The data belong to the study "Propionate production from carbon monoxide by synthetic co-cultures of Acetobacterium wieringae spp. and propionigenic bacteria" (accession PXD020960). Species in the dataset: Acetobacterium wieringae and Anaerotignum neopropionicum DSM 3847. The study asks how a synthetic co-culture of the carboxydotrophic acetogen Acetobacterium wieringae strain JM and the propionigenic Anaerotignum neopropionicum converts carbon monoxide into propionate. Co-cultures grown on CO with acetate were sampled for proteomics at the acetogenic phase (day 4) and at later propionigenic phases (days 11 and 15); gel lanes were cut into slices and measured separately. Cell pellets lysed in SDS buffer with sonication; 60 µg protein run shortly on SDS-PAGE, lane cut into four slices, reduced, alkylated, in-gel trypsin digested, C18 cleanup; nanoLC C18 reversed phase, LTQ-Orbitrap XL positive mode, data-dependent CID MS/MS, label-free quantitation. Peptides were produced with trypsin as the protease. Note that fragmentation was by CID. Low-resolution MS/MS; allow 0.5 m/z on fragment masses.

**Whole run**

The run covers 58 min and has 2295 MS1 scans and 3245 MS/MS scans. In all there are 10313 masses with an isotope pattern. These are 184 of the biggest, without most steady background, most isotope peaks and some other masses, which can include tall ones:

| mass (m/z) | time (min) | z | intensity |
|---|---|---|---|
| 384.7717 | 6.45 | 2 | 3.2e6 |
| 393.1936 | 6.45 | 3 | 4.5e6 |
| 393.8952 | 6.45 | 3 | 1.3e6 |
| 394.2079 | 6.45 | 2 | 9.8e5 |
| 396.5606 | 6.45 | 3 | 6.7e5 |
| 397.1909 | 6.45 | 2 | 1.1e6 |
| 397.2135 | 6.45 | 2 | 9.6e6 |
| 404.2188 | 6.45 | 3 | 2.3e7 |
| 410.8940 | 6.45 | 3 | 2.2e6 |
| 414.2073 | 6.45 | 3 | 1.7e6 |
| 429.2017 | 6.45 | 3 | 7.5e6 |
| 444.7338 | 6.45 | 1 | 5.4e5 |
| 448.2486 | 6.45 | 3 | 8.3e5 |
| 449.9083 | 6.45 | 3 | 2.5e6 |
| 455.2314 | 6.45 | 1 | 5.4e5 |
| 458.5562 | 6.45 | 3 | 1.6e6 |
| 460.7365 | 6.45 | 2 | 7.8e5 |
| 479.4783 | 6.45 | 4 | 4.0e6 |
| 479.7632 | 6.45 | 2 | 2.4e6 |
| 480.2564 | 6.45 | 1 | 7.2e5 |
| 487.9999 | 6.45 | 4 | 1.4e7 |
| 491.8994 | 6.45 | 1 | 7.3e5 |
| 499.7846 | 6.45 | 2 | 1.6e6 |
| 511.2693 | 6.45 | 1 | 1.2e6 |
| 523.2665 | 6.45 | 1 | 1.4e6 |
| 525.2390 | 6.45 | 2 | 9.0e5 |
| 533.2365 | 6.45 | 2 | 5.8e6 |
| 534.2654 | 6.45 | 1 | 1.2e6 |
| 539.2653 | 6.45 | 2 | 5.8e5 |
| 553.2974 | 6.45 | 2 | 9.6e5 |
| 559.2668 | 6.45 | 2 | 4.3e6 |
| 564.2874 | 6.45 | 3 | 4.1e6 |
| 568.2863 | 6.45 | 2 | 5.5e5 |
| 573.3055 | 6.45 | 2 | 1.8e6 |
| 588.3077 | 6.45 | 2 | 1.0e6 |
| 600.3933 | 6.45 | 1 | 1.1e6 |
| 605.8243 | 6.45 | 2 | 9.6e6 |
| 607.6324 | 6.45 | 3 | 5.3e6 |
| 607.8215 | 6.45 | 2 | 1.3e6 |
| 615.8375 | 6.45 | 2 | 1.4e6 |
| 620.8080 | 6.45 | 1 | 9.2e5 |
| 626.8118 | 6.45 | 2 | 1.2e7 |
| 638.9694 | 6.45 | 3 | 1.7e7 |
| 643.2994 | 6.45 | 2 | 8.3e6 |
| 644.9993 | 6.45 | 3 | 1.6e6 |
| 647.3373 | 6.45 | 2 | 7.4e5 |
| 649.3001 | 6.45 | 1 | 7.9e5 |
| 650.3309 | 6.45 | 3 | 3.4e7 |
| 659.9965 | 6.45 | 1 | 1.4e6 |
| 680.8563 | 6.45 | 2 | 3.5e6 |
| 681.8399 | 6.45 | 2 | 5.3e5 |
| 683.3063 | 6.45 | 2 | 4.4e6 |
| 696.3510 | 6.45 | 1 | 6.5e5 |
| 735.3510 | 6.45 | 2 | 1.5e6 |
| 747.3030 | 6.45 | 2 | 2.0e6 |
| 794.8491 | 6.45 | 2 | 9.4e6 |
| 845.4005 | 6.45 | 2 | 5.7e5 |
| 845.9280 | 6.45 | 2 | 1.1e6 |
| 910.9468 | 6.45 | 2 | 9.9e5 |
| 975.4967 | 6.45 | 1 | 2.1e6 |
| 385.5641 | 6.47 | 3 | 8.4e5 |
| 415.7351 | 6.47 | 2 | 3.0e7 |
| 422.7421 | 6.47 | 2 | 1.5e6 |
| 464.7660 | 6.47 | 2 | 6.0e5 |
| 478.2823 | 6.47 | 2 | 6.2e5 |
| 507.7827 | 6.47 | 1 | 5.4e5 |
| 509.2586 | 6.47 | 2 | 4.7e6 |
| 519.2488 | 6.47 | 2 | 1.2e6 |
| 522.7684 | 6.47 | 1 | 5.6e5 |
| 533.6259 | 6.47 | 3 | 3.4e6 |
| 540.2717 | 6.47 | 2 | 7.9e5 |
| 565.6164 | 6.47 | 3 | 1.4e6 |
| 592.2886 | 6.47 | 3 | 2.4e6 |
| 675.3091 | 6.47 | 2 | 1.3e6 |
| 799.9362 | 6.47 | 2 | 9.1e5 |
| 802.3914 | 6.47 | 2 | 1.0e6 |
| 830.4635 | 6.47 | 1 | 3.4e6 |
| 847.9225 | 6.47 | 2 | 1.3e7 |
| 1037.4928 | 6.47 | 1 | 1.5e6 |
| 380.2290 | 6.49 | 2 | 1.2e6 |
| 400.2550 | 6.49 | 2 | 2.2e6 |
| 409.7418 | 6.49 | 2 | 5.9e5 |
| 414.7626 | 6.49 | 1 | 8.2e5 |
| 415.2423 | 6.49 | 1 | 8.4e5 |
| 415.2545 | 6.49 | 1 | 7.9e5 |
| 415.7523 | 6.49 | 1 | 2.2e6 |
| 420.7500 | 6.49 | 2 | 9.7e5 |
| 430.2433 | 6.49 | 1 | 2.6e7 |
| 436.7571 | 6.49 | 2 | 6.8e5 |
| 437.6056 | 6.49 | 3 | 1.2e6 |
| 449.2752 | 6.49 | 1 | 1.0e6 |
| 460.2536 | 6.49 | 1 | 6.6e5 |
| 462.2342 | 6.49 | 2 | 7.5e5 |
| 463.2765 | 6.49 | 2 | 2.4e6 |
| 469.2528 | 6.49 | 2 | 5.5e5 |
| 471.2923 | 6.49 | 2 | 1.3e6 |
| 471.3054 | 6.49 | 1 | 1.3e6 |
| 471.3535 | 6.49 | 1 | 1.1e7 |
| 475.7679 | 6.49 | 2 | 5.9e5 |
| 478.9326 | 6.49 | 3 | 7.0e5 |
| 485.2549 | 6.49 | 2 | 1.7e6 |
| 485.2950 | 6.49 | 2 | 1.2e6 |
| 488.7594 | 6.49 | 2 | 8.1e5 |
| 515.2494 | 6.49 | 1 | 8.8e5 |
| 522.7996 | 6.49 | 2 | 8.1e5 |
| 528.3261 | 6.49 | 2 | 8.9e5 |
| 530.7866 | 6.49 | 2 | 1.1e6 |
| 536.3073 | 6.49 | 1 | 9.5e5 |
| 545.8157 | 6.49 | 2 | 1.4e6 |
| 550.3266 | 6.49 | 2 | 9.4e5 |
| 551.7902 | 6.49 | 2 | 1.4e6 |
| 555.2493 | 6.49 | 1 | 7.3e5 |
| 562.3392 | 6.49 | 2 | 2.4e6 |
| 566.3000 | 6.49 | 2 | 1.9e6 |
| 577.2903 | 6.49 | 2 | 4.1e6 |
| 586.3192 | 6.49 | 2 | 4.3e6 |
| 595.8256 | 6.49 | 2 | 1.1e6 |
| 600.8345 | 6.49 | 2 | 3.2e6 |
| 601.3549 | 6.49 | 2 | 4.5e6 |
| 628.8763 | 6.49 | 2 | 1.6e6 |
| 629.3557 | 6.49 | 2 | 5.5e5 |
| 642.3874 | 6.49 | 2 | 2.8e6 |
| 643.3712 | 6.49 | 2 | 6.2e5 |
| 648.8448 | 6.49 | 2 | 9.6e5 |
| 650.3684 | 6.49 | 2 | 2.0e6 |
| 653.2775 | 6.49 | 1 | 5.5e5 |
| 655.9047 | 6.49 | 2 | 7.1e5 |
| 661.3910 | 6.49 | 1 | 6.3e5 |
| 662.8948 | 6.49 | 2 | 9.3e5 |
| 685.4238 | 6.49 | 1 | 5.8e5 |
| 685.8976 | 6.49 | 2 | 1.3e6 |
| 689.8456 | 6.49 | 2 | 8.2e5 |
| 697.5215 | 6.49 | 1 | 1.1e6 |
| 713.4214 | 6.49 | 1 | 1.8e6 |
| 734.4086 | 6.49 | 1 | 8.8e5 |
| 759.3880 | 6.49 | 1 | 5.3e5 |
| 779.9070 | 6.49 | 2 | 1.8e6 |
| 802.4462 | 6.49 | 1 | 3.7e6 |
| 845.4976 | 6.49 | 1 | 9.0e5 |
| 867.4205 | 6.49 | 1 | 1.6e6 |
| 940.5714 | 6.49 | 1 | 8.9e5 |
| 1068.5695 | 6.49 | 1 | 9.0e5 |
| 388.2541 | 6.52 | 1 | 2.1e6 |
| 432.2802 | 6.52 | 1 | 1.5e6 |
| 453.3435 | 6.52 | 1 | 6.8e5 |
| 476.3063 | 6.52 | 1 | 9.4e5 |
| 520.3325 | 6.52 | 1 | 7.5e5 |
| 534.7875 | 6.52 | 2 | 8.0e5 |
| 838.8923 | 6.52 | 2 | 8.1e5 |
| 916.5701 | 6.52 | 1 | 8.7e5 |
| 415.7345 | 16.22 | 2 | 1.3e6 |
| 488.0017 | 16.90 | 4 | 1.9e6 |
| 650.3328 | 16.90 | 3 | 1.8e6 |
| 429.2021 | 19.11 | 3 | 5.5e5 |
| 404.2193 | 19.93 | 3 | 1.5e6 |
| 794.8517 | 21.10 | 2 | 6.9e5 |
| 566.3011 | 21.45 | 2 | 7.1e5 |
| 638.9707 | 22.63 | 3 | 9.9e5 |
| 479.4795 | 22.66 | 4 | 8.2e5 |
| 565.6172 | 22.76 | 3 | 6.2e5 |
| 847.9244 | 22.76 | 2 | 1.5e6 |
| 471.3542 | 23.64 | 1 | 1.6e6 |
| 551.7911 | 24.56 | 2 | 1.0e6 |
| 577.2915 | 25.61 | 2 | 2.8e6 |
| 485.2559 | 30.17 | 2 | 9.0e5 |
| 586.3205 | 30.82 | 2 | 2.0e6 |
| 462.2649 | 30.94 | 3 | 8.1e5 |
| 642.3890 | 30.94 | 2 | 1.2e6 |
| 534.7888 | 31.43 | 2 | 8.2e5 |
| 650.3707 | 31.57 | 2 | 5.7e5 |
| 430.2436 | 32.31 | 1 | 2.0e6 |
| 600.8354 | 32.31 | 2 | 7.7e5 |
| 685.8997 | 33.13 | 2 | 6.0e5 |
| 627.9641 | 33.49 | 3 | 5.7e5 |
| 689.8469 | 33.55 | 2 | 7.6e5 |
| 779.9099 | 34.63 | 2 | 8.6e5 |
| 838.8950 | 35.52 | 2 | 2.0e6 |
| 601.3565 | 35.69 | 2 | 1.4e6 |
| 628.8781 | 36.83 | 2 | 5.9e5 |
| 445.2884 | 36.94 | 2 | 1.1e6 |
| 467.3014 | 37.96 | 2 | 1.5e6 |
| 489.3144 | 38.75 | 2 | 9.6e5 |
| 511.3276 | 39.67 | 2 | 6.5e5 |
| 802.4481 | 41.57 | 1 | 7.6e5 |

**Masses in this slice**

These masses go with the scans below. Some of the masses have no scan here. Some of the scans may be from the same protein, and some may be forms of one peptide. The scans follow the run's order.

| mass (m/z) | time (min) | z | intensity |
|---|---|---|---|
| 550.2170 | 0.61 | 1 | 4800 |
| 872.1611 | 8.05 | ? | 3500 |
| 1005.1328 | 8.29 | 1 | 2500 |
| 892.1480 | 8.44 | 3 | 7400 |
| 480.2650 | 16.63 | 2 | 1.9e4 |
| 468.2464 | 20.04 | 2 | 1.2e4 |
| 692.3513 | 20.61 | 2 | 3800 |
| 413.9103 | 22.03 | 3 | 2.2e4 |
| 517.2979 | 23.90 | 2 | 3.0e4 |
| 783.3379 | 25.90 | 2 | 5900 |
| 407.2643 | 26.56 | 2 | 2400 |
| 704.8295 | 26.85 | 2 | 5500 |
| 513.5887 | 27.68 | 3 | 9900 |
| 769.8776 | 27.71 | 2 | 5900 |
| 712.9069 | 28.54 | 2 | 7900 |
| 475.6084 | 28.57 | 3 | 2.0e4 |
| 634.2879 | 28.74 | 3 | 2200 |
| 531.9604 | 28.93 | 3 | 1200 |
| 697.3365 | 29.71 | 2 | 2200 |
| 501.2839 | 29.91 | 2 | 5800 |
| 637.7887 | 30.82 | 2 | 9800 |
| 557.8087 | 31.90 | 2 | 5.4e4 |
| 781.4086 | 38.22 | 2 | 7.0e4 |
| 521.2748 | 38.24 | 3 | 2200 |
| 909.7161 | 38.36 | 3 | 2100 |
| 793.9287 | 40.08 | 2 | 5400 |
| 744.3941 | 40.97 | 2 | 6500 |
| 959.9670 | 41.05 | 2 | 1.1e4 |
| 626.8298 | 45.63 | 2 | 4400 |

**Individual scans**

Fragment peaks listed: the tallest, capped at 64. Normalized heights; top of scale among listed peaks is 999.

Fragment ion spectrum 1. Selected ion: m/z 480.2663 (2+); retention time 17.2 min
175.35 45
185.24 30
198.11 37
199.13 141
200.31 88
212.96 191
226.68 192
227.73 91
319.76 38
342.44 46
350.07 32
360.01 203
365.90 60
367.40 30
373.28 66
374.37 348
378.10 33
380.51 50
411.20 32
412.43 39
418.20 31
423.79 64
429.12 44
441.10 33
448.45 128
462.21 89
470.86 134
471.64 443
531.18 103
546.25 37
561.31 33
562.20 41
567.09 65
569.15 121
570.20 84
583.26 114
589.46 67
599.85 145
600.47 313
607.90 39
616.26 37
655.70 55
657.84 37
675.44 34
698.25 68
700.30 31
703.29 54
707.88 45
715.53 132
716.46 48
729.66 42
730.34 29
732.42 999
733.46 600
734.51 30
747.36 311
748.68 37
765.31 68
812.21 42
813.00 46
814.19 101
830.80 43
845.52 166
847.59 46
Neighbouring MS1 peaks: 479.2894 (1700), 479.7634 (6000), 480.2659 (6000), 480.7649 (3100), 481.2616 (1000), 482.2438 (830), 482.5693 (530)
Rank 1: IVM(ox)PIKNE
Confidence in the match: probable
Close rivals: none
Annotation: 212.96 = b2, 360.01 = b3, 374.37 = y6^2, 429.12 = a4, 570.20 = b5, 698.25 = b6, 747.36 = y6

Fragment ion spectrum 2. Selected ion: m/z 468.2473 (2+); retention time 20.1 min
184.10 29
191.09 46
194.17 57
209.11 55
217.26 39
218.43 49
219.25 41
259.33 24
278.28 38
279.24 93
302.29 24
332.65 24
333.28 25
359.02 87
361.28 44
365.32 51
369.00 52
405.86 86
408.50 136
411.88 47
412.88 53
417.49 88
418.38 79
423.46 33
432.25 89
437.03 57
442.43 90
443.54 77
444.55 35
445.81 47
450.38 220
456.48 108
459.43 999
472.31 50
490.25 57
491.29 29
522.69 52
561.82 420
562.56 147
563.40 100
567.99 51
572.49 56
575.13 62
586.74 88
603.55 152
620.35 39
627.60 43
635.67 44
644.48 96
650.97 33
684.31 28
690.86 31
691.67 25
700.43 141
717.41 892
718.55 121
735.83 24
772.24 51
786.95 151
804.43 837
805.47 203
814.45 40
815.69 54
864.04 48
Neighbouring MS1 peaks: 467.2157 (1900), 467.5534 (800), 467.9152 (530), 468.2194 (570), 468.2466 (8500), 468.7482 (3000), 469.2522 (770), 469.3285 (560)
Rank 1: MSNIETIK
Confidence in the match: likely
Close rivals: none
Annotation: 191.09 = a2, 333.28 = b3, 361.28 = y3, 459.43 = parent-H2O^2, 472.31 = y4-H2O, 490.25 = y4, 575.13 = b5, 603.55 = y5, 700.43 = y6-NH3, 717.41 = y6, 718.55 = y6 iso1, 804.43 = y7, 805.47 = y7 iso1

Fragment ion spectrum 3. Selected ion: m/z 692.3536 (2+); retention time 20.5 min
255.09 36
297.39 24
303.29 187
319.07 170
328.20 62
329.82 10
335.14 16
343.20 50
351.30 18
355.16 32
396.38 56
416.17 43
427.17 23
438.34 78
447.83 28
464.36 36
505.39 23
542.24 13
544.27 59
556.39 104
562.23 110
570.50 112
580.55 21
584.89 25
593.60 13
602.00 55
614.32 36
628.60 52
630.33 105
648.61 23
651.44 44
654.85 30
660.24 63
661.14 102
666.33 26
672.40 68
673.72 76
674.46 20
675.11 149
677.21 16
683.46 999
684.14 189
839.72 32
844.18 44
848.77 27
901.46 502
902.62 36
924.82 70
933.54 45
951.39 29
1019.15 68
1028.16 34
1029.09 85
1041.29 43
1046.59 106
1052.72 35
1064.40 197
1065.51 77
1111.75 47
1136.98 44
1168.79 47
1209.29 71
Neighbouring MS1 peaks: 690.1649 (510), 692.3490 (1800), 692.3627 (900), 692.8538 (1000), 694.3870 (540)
Rank 1: QSGPLGGDQQIGAR
Confidence in the match: confident
Close rivals: none
Annotation: 255.09 = b3-H2O, 303.29 = y3, 416.17 = y4, 544.27 = y5, 556.39 = y11^2, 584.89 = y12^2, 672.40 = y6, 683.46 = parent-H2O^2, 901.46 = y9, 902.62 = y9 iso1, 951.39 = b10-NH3, 1064.40 = b11-NH3, 1065.51 = b11-NH3 iso1, 1111.75 = y11, 1168.79 = y12

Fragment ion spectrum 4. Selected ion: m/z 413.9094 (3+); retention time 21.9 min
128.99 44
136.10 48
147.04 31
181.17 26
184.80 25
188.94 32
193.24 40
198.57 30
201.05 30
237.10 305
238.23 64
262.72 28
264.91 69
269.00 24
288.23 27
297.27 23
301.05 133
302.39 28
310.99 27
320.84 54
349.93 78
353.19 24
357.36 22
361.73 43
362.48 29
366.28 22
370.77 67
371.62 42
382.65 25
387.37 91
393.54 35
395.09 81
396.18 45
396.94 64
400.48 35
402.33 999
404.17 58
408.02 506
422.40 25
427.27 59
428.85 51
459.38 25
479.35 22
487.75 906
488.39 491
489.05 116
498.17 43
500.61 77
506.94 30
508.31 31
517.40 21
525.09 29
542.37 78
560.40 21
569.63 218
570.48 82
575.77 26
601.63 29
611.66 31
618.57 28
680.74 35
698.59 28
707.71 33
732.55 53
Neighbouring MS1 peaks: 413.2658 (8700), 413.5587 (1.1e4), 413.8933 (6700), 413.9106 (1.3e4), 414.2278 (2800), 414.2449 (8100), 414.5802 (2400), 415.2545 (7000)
Rank 1: QREQPTLVIR
Confidence in the match: possible
Close rivals: none
Annotation: 288.23 = y2, 301.05 = y5^2, 387.37 = y3, 408.02 = parent-H2O^3, 542.37 = b4, 601.63 = y5, 698.59 = y6

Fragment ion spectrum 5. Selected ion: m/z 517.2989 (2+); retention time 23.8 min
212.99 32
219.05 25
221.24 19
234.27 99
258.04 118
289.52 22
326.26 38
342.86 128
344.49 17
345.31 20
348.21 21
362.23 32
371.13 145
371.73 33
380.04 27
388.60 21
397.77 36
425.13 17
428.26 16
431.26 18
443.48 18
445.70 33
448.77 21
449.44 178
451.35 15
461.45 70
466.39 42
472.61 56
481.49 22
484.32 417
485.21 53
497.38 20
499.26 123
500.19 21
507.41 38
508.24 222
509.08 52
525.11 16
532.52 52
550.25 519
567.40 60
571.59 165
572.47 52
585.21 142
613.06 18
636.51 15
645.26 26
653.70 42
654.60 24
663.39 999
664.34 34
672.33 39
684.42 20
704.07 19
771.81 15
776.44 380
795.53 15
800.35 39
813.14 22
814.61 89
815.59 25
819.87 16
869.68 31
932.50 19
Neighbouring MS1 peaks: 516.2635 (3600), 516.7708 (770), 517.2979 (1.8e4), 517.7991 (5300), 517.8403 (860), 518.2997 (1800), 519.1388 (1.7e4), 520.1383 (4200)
Rank 1: SGLILTSQSK
Confidence in the match: confident
Close rivals: none
Annotation: 234.27 = y2, 258.04 = b3, 362.23 = y3, 371.13 = b4, 449.44 = y4, 466.39 = b5-H2O, 484.32 = b5, 485.21 = b5 iso1, 508.24 = parent-H2O^2, 550.25 = y5, 567.40 = b6-H2O, 585.21 = b6, 645.26 = y6-H2O, 663.39 = y6, 664.34 = y6 iso1, 672.33 = b7, 776.44 = y7, 800.35 = b8

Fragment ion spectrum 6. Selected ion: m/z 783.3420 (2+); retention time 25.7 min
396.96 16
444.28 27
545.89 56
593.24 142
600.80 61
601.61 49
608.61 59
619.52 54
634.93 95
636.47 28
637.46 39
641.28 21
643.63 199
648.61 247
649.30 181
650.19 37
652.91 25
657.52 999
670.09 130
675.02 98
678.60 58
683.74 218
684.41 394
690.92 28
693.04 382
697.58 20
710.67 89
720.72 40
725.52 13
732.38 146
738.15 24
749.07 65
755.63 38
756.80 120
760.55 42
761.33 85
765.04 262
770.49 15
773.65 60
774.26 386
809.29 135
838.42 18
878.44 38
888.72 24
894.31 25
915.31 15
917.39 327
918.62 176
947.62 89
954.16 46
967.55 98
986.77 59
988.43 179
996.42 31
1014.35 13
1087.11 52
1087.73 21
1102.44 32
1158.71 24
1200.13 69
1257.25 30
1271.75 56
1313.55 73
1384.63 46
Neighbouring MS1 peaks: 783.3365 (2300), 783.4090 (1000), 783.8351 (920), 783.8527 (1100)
Rank 1: unidentified

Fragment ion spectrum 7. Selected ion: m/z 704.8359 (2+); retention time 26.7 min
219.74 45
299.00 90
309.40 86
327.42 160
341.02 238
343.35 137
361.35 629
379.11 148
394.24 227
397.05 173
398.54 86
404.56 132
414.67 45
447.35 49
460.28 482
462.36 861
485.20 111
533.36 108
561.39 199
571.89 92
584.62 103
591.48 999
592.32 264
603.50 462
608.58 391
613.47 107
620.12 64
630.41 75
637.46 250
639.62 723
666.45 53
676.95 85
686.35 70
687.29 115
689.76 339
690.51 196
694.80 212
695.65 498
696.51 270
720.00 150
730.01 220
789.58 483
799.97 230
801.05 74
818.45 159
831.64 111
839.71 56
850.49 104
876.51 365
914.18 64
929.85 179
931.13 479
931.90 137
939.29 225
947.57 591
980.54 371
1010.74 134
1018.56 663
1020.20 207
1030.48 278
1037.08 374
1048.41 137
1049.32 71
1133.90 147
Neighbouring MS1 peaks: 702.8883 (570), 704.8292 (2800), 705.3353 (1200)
Rank 1: M(ox)ENAASVVMVDAR
Confidence in the match: confident
Close rivals: none
Annotation: 343.35 = y3-H2O, 361.35 = y3, 460.28 = y4, 462.36 = b4, 533.36 = b5, 591.48 = y5, 592.32 = y5 iso1, 620.12 = b6, 695.65 = parent-H2O^2, 789.58 = y7, 818.45 = b8, 876.51 = y8, 947.57 = y9, 1018.56 = y10, 1030.48 = b10-H2O, 1048.41 = b10, 1049.32 = b10 iso1

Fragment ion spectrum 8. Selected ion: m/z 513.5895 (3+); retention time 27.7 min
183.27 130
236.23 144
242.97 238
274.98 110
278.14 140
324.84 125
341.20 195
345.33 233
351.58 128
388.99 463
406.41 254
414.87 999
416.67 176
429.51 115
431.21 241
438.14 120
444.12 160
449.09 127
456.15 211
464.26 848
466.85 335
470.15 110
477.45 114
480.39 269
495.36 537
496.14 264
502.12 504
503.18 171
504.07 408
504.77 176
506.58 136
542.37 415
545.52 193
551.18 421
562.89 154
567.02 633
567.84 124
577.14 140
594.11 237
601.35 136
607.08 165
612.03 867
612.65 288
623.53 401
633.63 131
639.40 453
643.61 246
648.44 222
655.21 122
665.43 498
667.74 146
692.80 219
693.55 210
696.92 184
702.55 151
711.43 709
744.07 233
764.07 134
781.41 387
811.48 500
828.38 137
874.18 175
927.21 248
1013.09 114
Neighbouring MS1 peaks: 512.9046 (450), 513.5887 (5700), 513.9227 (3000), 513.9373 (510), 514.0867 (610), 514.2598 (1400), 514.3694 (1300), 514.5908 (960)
Rank 1: AGVVEGVVYNAEGM(ox)K
Confidence in the match: confident
Close rivals: none
Annotation: 414.87 = y7^2, 438.14 = b9^2 or b5-H2O, 456.15 = b5, 464.26 = y8^2, 480.39 = y4, 542.37 = y10^2, 551.18 = y5, 607.08 = y11^2, 623.53 = b13^2, 665.43 = y6, 696.92 = b14^2 or y13-H2O^2, 711.43 = b8, 828.38 = y7

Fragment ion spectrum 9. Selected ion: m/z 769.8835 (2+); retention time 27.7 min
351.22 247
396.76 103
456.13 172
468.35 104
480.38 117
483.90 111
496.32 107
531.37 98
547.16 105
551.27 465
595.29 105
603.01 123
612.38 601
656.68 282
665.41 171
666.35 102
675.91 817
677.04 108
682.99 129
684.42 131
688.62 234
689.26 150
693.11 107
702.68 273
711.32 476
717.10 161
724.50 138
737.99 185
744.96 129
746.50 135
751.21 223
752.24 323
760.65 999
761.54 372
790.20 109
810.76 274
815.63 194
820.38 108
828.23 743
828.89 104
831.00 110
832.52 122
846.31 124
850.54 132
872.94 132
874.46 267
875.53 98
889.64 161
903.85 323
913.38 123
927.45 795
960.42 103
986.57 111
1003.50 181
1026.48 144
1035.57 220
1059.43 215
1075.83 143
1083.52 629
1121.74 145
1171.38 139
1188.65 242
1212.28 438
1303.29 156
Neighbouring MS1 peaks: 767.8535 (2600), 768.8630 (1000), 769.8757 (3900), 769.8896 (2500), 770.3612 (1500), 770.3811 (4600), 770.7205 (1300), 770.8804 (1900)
Same neutral mass as scan 8, at another charge and at about the same time. Shared peaks include scan 8's b5, b8, y5, y6 and y7.
Rank 1: AGVVEGVVYNAEGM(ox)K
Confidence in the match: confident
Close rivals: none
Annotation: 351.22 = y3, 456.13 = b5, 551.27 = y5, 612.38 = b7, 665.41 = y6, 711.32 = b8, 760.65 = parent-H2O^2, 828.23 = y7, 874.46 = b9, 875.53 = b9 iso1, 927.45 = y8, 1026.48 = y9, 1059.43 = b11, 1083.52 = y10, 1188.65 = b12

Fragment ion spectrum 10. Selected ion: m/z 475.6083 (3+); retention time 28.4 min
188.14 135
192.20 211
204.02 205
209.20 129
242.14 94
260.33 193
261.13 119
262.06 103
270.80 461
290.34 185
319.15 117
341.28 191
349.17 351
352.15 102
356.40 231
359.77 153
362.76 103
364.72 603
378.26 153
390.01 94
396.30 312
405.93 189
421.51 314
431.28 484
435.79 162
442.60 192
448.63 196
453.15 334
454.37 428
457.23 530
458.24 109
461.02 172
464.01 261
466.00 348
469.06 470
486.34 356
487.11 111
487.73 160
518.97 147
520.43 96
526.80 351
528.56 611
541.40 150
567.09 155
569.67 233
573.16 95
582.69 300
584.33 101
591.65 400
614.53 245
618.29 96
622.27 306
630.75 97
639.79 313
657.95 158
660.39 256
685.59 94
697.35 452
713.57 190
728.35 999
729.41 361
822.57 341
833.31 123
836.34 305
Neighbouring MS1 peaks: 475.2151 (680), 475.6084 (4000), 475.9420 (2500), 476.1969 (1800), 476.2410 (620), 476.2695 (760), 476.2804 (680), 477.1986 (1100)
Rank 1: DKNLPENQLLIK
Confidence in the match: confident
Close rivals: none
Annotation: 242.14 = y2-H2O, 260.33 = y2, 349.17 = b6^2, 364.72 = y6^2, 486.34 = y4, 526.80 = b9^2, 591.65 = y10^2, 614.53 = y5, 639.79 = b11^2, 697.35 = b6, 728.35 = y6, 729.41 = y6 iso1

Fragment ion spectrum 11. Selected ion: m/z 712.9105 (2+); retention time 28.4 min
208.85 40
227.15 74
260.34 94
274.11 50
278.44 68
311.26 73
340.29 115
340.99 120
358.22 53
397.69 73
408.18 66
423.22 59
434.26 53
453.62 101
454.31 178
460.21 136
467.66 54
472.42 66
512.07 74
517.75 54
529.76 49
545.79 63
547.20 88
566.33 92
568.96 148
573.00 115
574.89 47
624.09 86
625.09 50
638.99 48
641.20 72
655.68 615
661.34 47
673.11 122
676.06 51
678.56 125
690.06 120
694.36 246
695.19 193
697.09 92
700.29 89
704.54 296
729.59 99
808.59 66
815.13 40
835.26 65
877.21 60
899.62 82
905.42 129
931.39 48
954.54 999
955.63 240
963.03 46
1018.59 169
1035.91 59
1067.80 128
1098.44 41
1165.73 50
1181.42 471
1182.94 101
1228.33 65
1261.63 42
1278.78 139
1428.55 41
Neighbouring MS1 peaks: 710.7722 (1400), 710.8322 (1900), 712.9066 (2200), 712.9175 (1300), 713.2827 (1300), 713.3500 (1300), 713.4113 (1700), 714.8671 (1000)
Rank 1: DKNLPENQLLIK
Confidence in the match: confident
Close rivals: none
Annotation: 227.15 = b2-NH3, 260.34 = y2, 340.29 = b3-H2O, 358.22 = b3, 454.31 = b4-NH3, 655.68 = y11^2, 954.54 = y8, 955.63 = y8 iso1, 1067.80 = y9, 1165.73 = b10, 1181.42 = y10, 1261.63 = b11-NH3, 1278.78 = b11

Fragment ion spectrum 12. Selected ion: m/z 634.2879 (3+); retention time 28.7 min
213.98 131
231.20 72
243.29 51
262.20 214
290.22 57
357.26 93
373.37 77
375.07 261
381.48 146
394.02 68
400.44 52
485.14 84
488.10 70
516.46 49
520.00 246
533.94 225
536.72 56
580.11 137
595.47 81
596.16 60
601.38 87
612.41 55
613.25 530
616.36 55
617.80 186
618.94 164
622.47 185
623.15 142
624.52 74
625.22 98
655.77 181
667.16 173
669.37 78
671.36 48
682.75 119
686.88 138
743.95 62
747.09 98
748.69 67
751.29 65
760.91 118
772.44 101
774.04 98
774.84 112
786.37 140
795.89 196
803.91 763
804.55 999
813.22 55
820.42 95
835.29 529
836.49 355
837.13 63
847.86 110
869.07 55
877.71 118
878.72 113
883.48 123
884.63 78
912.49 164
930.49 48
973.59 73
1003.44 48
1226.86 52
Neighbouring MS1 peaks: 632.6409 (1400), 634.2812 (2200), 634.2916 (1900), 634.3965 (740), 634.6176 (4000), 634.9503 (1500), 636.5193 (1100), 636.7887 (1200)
Rank 1: FM(ox)NEEYVHPIEDYAK
Confidence in the match: confident
Close rivals: none
Annotation: 520.00 = b4-H2O, 533.94 = b8^2, 617.80 = y10^2, 625.22 = y5, 667.16 = b5, 682.75 = y11^2, 747.09 = y12^2, 760.91 = b12^2, 803.91 = y13^2, 813.22 = b6-NH3, 835.29 = y7, 836.49 = y7 iso1, 877.71 = y14^2 or b14^2

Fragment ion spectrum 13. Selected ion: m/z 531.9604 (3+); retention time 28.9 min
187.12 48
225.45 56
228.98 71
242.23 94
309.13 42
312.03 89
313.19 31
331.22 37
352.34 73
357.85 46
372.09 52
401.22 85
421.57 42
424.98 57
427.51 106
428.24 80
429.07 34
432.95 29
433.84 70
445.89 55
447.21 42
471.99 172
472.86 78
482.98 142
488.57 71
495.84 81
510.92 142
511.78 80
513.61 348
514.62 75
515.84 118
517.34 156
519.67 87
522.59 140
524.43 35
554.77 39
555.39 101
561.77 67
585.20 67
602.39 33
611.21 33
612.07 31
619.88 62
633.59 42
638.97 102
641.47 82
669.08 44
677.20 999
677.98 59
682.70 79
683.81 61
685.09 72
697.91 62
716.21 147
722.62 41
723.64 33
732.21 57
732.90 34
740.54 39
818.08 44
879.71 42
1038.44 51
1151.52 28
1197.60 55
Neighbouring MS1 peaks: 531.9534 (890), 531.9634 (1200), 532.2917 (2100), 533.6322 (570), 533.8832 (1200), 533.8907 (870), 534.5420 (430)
Rank 1: LKGKEIQVSDAYSR
Confidence in the match: probable
Close rivals: none
Annotation: 242.23 = b2, 427.51 = b4, 510.92 = y9-H2O^2, 519.67 = y9^2, 611.21 = y5, 641.47 = a6, 677.20 = y12^2, 1038.44 = y9

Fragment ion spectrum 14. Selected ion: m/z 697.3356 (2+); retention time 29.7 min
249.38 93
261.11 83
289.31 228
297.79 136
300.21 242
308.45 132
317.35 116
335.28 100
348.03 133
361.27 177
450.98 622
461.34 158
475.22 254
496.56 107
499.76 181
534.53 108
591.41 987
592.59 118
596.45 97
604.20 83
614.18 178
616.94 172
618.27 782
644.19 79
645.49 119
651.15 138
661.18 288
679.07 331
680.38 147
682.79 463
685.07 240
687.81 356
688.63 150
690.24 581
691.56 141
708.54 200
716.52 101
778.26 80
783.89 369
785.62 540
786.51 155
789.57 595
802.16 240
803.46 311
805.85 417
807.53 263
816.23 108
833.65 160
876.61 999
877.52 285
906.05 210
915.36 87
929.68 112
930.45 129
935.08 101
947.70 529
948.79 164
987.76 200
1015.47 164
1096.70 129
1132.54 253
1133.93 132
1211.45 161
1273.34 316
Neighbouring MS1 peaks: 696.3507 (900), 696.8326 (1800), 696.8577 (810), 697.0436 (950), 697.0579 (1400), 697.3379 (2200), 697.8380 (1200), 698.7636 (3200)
Rank 1: MENAASVVMVDAR selected as M+1
Confidence in the match: confident
Close rivals: none
Annotation: 261.11 = b2, 361.27 = y3, 591.41 = y5, 592.59 = y5 iso1, 604.20 = b6, 687.81 = parent-H2O^2, 690.24 = y6, 789.57 = y7, 876.61 = y8, 877.52 = y8 iso1, 929.68 = y9-H2O, 947.70 = y9, 948.79 = y9 iso1, 1015.47 = b10-NH3, 1132.54 = y11

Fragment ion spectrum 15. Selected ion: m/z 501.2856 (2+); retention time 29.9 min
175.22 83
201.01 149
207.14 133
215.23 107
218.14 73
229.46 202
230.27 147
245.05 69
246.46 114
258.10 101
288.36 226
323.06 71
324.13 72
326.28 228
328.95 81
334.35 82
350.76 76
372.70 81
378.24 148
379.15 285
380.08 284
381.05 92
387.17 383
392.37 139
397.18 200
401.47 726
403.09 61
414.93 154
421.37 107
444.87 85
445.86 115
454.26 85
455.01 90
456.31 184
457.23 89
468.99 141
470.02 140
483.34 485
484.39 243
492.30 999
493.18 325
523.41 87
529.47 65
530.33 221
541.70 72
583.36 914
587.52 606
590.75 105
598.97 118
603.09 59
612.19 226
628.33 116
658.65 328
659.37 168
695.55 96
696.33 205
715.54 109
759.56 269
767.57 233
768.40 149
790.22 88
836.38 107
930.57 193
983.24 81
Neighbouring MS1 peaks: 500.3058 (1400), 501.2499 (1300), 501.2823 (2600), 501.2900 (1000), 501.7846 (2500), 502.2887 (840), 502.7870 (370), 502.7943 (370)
Rank 1: EITAGEILR
Confidence in the match: confident
Close rivals: none
Annotation: 175.22 = y1, 215.23 = a2, 288.36 = y2, 326.28 = b3-H2O, 401.47 = y3, 492.30 = parent-H2O^2, 530.33 = y4, 583.36 = b6-H2O, 587.52 = y5, 658.65 = y6, 759.56 = y7

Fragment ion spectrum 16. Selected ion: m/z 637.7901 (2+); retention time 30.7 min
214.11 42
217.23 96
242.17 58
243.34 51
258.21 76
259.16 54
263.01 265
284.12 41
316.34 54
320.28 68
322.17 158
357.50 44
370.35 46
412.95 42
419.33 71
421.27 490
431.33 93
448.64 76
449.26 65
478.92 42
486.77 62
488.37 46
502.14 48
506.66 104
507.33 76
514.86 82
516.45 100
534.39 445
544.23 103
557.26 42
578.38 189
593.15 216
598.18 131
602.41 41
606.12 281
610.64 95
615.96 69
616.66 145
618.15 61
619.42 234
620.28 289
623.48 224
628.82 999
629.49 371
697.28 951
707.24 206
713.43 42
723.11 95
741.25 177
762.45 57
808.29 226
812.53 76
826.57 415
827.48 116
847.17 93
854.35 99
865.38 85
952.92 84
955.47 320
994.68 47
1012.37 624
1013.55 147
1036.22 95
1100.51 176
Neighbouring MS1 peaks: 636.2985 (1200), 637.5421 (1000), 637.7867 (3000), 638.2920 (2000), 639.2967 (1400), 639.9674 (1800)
Rank 1: FDGEEYLVM(ox)R
Confidence in the match: confident
Close rivals: none
Annotation: 263.01 = b2, 320.28 = b3, 322.17 = y2, 421.27 = y3, 431.33 = b4-H2O, 449.26 = b4, 506.66 = y8^2, 516.45 = y4-H2O, 534.39 = y4, 578.38 = b5, 628.82 = parent-H2O^2, 697.28 = y5, 741.25 = b6, 826.57 = y6, 827.48 = y6 iso1, 854.35 = b7, 955.47 = y7, 1012.37 = y8, 1013.55 = y8 iso1, 1100.51 = b9

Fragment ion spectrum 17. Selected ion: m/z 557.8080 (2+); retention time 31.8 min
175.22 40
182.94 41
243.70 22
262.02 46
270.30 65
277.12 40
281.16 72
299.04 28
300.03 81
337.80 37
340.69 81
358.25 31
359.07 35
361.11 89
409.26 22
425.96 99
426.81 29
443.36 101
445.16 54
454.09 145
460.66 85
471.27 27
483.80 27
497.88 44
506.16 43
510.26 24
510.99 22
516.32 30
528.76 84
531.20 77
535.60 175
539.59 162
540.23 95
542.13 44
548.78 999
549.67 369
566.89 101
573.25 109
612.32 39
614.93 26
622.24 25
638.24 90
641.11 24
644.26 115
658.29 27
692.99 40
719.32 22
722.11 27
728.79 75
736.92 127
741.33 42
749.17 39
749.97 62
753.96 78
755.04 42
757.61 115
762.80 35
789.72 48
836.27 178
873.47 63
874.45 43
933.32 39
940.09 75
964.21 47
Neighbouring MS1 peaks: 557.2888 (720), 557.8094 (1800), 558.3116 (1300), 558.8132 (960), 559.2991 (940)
Rank 1: QNDILAVVKD
Confidence in the match: likely
Close rivals: none
Annotation: 262.02 = y2, 361.11 = y3, 454.09 = b4-NH3, 471.27 = b4, 531.20 = y5, 548.78 = parent-H2O^2, 638.24 = b6-NH3, 644.26 = y6, 757.61 = y7, 836.27 = b8-NH3

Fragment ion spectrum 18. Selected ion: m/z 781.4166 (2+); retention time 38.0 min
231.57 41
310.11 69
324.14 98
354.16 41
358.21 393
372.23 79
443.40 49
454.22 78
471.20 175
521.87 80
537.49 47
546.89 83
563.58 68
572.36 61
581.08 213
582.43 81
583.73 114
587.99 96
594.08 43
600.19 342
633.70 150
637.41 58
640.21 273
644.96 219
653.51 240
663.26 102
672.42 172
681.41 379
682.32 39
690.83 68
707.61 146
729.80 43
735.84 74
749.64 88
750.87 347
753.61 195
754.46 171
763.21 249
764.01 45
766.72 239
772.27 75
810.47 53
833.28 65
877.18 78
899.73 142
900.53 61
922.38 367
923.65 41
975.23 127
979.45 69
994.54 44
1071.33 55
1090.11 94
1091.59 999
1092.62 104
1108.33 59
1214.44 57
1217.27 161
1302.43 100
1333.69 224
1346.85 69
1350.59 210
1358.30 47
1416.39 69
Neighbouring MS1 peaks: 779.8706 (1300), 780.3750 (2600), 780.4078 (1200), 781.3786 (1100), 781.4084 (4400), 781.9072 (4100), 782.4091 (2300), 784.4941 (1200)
Rank 1: VEELPQLIGESYGK
Confidence in the match: probable
Close rivals: none
Annotation: 358.21 = b3, 443.40 = a4, 454.22 = y4, 471.20 = b4, 640.21 = y6, 753.61 = y7, 922.38 = b8, 979.45 = b9, 994.54 = y9, 1091.59 = y10, 1092.62 = y10 iso1, 1333.69 = y12

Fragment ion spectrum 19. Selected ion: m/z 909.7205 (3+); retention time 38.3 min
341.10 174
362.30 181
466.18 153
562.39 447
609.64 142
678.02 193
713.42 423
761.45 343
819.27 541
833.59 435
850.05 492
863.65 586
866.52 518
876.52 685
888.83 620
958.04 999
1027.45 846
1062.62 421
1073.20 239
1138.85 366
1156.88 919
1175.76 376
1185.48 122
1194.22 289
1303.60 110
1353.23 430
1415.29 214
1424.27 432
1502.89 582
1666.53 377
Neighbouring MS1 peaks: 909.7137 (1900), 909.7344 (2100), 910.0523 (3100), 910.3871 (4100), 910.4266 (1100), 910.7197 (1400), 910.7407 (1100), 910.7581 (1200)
Rank 1: ADLDPTAEDYDM(ox)AQLWDDNEDIR
Confidence in the match: probable
Close rivals: none
Annotation: 761.45 = y6, 819.27 = y13^2, 833.59 = b15^2, 876.52 = y7, 958.04 = y15^2, 1062.62 = y8, 1156.88 = y19^2, 1175.76 = y9, 1303.60 = y10

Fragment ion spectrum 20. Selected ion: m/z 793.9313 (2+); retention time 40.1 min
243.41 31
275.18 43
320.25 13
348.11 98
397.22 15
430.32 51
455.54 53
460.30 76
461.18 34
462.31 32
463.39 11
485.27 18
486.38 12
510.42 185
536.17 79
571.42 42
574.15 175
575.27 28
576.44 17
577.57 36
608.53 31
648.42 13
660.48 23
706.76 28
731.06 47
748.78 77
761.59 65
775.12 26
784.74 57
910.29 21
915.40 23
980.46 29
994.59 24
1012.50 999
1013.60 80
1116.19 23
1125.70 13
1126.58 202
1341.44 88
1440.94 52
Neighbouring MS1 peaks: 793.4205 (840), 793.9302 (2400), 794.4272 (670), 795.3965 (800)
Rank 1: M(ox)AELIPVENLDVVK selected as M+1
Confidence in the match: probable
Close rivals: none
Annotation: 348.11 = b3, 460.30 = y4, 461.18 = b4, 574.15 = b5, 575.27 = b5 iso1, 915.40 = y8, 994.59 = y9-H2O, 1012.50 = y9, 1013.60 = y9 iso1, 1126.58 = b10

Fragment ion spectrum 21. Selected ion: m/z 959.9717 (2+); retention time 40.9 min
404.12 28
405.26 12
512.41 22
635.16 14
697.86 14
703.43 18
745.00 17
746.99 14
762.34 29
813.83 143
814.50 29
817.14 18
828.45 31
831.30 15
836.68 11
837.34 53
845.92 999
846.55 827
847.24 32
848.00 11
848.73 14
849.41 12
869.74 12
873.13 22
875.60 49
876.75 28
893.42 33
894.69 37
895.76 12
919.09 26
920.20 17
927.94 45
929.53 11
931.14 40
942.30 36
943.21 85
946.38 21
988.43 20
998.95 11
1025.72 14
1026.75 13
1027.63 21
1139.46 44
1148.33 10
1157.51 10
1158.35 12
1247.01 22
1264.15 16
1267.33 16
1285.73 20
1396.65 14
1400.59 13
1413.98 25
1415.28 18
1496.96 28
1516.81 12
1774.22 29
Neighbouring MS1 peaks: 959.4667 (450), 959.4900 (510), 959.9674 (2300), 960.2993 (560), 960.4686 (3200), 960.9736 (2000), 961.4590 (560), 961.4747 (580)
Rank 1: EVPGC(cam)LM(ox)QILQETQEK
Confidence in the match: probable
Close rivals: none
Annotation: 404.12 = y3, 762.34 = y6, 845.92 = y14^2, 875.60 = y7, 876.75 = y7 iso1, 931.14 = b8, 1139.46 = b10-H2O

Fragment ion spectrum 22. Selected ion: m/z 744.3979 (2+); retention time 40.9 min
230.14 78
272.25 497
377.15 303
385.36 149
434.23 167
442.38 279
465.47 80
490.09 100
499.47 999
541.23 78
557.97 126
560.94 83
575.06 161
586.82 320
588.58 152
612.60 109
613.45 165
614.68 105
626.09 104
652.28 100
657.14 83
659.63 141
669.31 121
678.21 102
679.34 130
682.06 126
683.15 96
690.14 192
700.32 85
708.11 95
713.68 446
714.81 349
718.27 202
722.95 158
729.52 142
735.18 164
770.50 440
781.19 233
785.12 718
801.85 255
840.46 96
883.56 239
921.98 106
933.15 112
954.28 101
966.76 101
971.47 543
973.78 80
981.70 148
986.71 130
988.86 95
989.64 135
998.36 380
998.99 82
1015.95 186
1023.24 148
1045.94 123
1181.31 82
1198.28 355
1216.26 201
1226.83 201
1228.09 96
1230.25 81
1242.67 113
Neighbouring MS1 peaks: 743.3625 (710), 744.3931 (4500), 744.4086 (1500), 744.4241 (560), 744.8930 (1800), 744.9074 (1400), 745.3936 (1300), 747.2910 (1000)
Rank 1: FNDLDLGTIGGLPR
Confidence in the match: confident
Close rivals: none
Annotation: 272.25 = y2, 377.15 = b3, 385.36 = y3, 442.38 = y4, 490.09 = b4, 499.47 = y5, 612.60 = y6, 700.32 = b6-H2O, 713.68 = y7, 718.27 = b6, 770.50 = y8, 883.56 = y9, 971.47 = b9-H2O, 989.64 = b9, 998.36 = y10, 1226.83 = y12

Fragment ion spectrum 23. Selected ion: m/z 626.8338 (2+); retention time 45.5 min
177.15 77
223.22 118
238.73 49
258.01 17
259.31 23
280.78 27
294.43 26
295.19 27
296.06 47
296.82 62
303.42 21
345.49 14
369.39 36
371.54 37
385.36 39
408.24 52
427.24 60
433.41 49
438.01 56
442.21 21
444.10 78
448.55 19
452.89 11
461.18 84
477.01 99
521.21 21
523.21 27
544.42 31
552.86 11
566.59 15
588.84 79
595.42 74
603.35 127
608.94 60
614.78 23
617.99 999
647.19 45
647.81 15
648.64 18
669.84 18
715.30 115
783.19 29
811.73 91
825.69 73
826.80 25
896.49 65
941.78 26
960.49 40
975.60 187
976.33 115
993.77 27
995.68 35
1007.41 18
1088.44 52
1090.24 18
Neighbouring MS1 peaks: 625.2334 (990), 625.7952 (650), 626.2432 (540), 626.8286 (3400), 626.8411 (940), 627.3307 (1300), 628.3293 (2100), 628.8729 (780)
Rank 1: QEVLDFINFK
Confidence in the match: confident
Close rivals: none
Annotation: 408.24 = y3, 442.21 = a4, 521.21 = y4, 617.99 = parent-H2O^2, 715.30 = b6-NH3, 896.49 = y7, 995.68 = y8, 1088.44 = b9-H2O

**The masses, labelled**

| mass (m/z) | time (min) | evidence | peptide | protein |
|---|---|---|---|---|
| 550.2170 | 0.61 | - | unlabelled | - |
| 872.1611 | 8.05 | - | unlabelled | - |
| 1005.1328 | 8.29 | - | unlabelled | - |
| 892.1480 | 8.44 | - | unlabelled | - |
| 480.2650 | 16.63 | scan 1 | IVM(ox)PIKNE | Bacterial transcription activator, effector binding domain (A0A1F2PIG7) |
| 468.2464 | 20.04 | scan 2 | MSNIETIK (uncertain) | Bacterial transcription activator, effector binding domain (A0A1F2PIG7), if the peptide is right |
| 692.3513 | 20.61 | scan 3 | QSGPLGGDQQIGAR | mgsA |
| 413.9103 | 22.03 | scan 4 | QREQPTLVIR (only a guess) | Bacterial transcription activator, effector binding domain (A0A1F2PIG7), if the peptide is right |
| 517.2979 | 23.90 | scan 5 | SGLILTSQSK | groS |
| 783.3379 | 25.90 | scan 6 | unlabelled | - |
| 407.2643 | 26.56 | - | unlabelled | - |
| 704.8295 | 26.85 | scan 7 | M(ox)ENAASVVMVDAR | rplJ |
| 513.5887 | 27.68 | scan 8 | AGVVEGVVYNAEGM(ox)K | rplJ |
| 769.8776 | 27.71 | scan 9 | AGVVEGVVYNAEGM(ox)K | rplJ |
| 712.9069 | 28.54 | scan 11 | DKNLPENQLLIK | HTH-type transcriptional regulator Xre (A0A1F2PFA5) |
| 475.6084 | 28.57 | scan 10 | DKNLPENQLLIK | HTH-type transcriptional regulator Xre (A0A1F2PFA5) |
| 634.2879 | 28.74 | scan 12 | FM(ox)NEEYVHPIEDYAK | mgsA |
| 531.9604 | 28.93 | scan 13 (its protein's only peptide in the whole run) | LKGKEIQVSDAYSR | Leucine-rich repeat domain-containing protein (A0ABY6HG98) (rests on one peptide) |
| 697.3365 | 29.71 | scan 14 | MENAASVVMVDAR selected as M+1 | rplJ |
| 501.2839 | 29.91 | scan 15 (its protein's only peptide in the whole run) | EITAGEILR | HTH-type transcriptional regulator CymR (A0A136WFZ3) (rests on one peptide) |
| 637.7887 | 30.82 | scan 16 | FDGEEYLVM(ox)R | groS |
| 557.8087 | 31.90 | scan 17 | QNDILAVVKD (uncertain) | groS, if the peptide is right |
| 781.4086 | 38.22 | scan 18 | VEELPQLIGESYGK | Bacterial transcription activator, effector binding domain (A0A1F2PIG7) |
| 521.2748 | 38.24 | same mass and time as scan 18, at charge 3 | VEELPQLIGESYGK | Bacterial transcription activator, effector binding domain (A0A1F2PIG7) |
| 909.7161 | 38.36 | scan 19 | ADLDPTAEDYDM(ox)AQLWDDNEDIR | hcp |
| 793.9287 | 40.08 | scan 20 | M(ox)AELIPVENLDVVK selected as M+1 | NAD(P)H-dependent oxidoreductase subunit E (A0A1F2PKN6) |
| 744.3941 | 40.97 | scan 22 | FNDLDLGTIGGLPR | hcp |
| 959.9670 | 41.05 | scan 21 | EVPGC(cam)LM(ox)QILQETQEK | NAD(P)H-dependent oxidoreductase subunit E (A0A1F2PKN6) |
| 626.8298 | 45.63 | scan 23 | QEVLDFINFK | HTH-type transcriptional regulator Xre (A0A1F2PFA5) |

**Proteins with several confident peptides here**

- Scans 1 and 18: 2 peptides of Bacterial transcription activator, effector binding domain (ACWI_17060, A0A1F2PIG7, Acetobacterium wieringae). These scans cover residues 26-39 and 148-155 of its 155 residues. Scans 2 and 4 may belong here too.
- Scans 3 and 12: 2 peptides of Methylglyoxal synthase (mgsA, A0A5D0WTP7, Acetobacterium wieringae). These scans cover residues 66-79 and 133-147 of its 158 residues.
- Scans 5 and 16: 2 peptides of Co-chaperonin GroES (groS, A0A136WEV7, Anaerotignum neopropionicum). These scans cover residues 23-32 and 76-85 of its 95 residues. Scan 17 may belong here too.
- Scans 7, 8, 9 and 14: 2 peptides of Large ribosomal subunit protein uL10 (rplJ, A0A136WBR7, Anaerotignum neopropionicum). These scans cover residues 18-30 and 109-123 of its 164 residues.
- Scans 10, 11 and 23: 2 peptides of HTH-type transcriptional regulator Xre (xre_3, A0A1F2PFA5, Acetobacterium wieringae). These scans cover residues 41-52 and 112-121 of its 126 residues.
- Scans 19 and 22: 2 peptides of Hydroxylamine reductase (hcp, A0A5D0WW18, Acetobacterium wieringae). These scans cover residues 91-113 and 407-420 of its 520 residues.
- Scans 20 and 21: 2 peptides of NAD(P)H-dependent oxidoreductase subunit E (hndA_2, A0A1F2PKN6, Acetobacterium wieringae). These scans cover residues 1-14 and 22-37 of its 156 residues.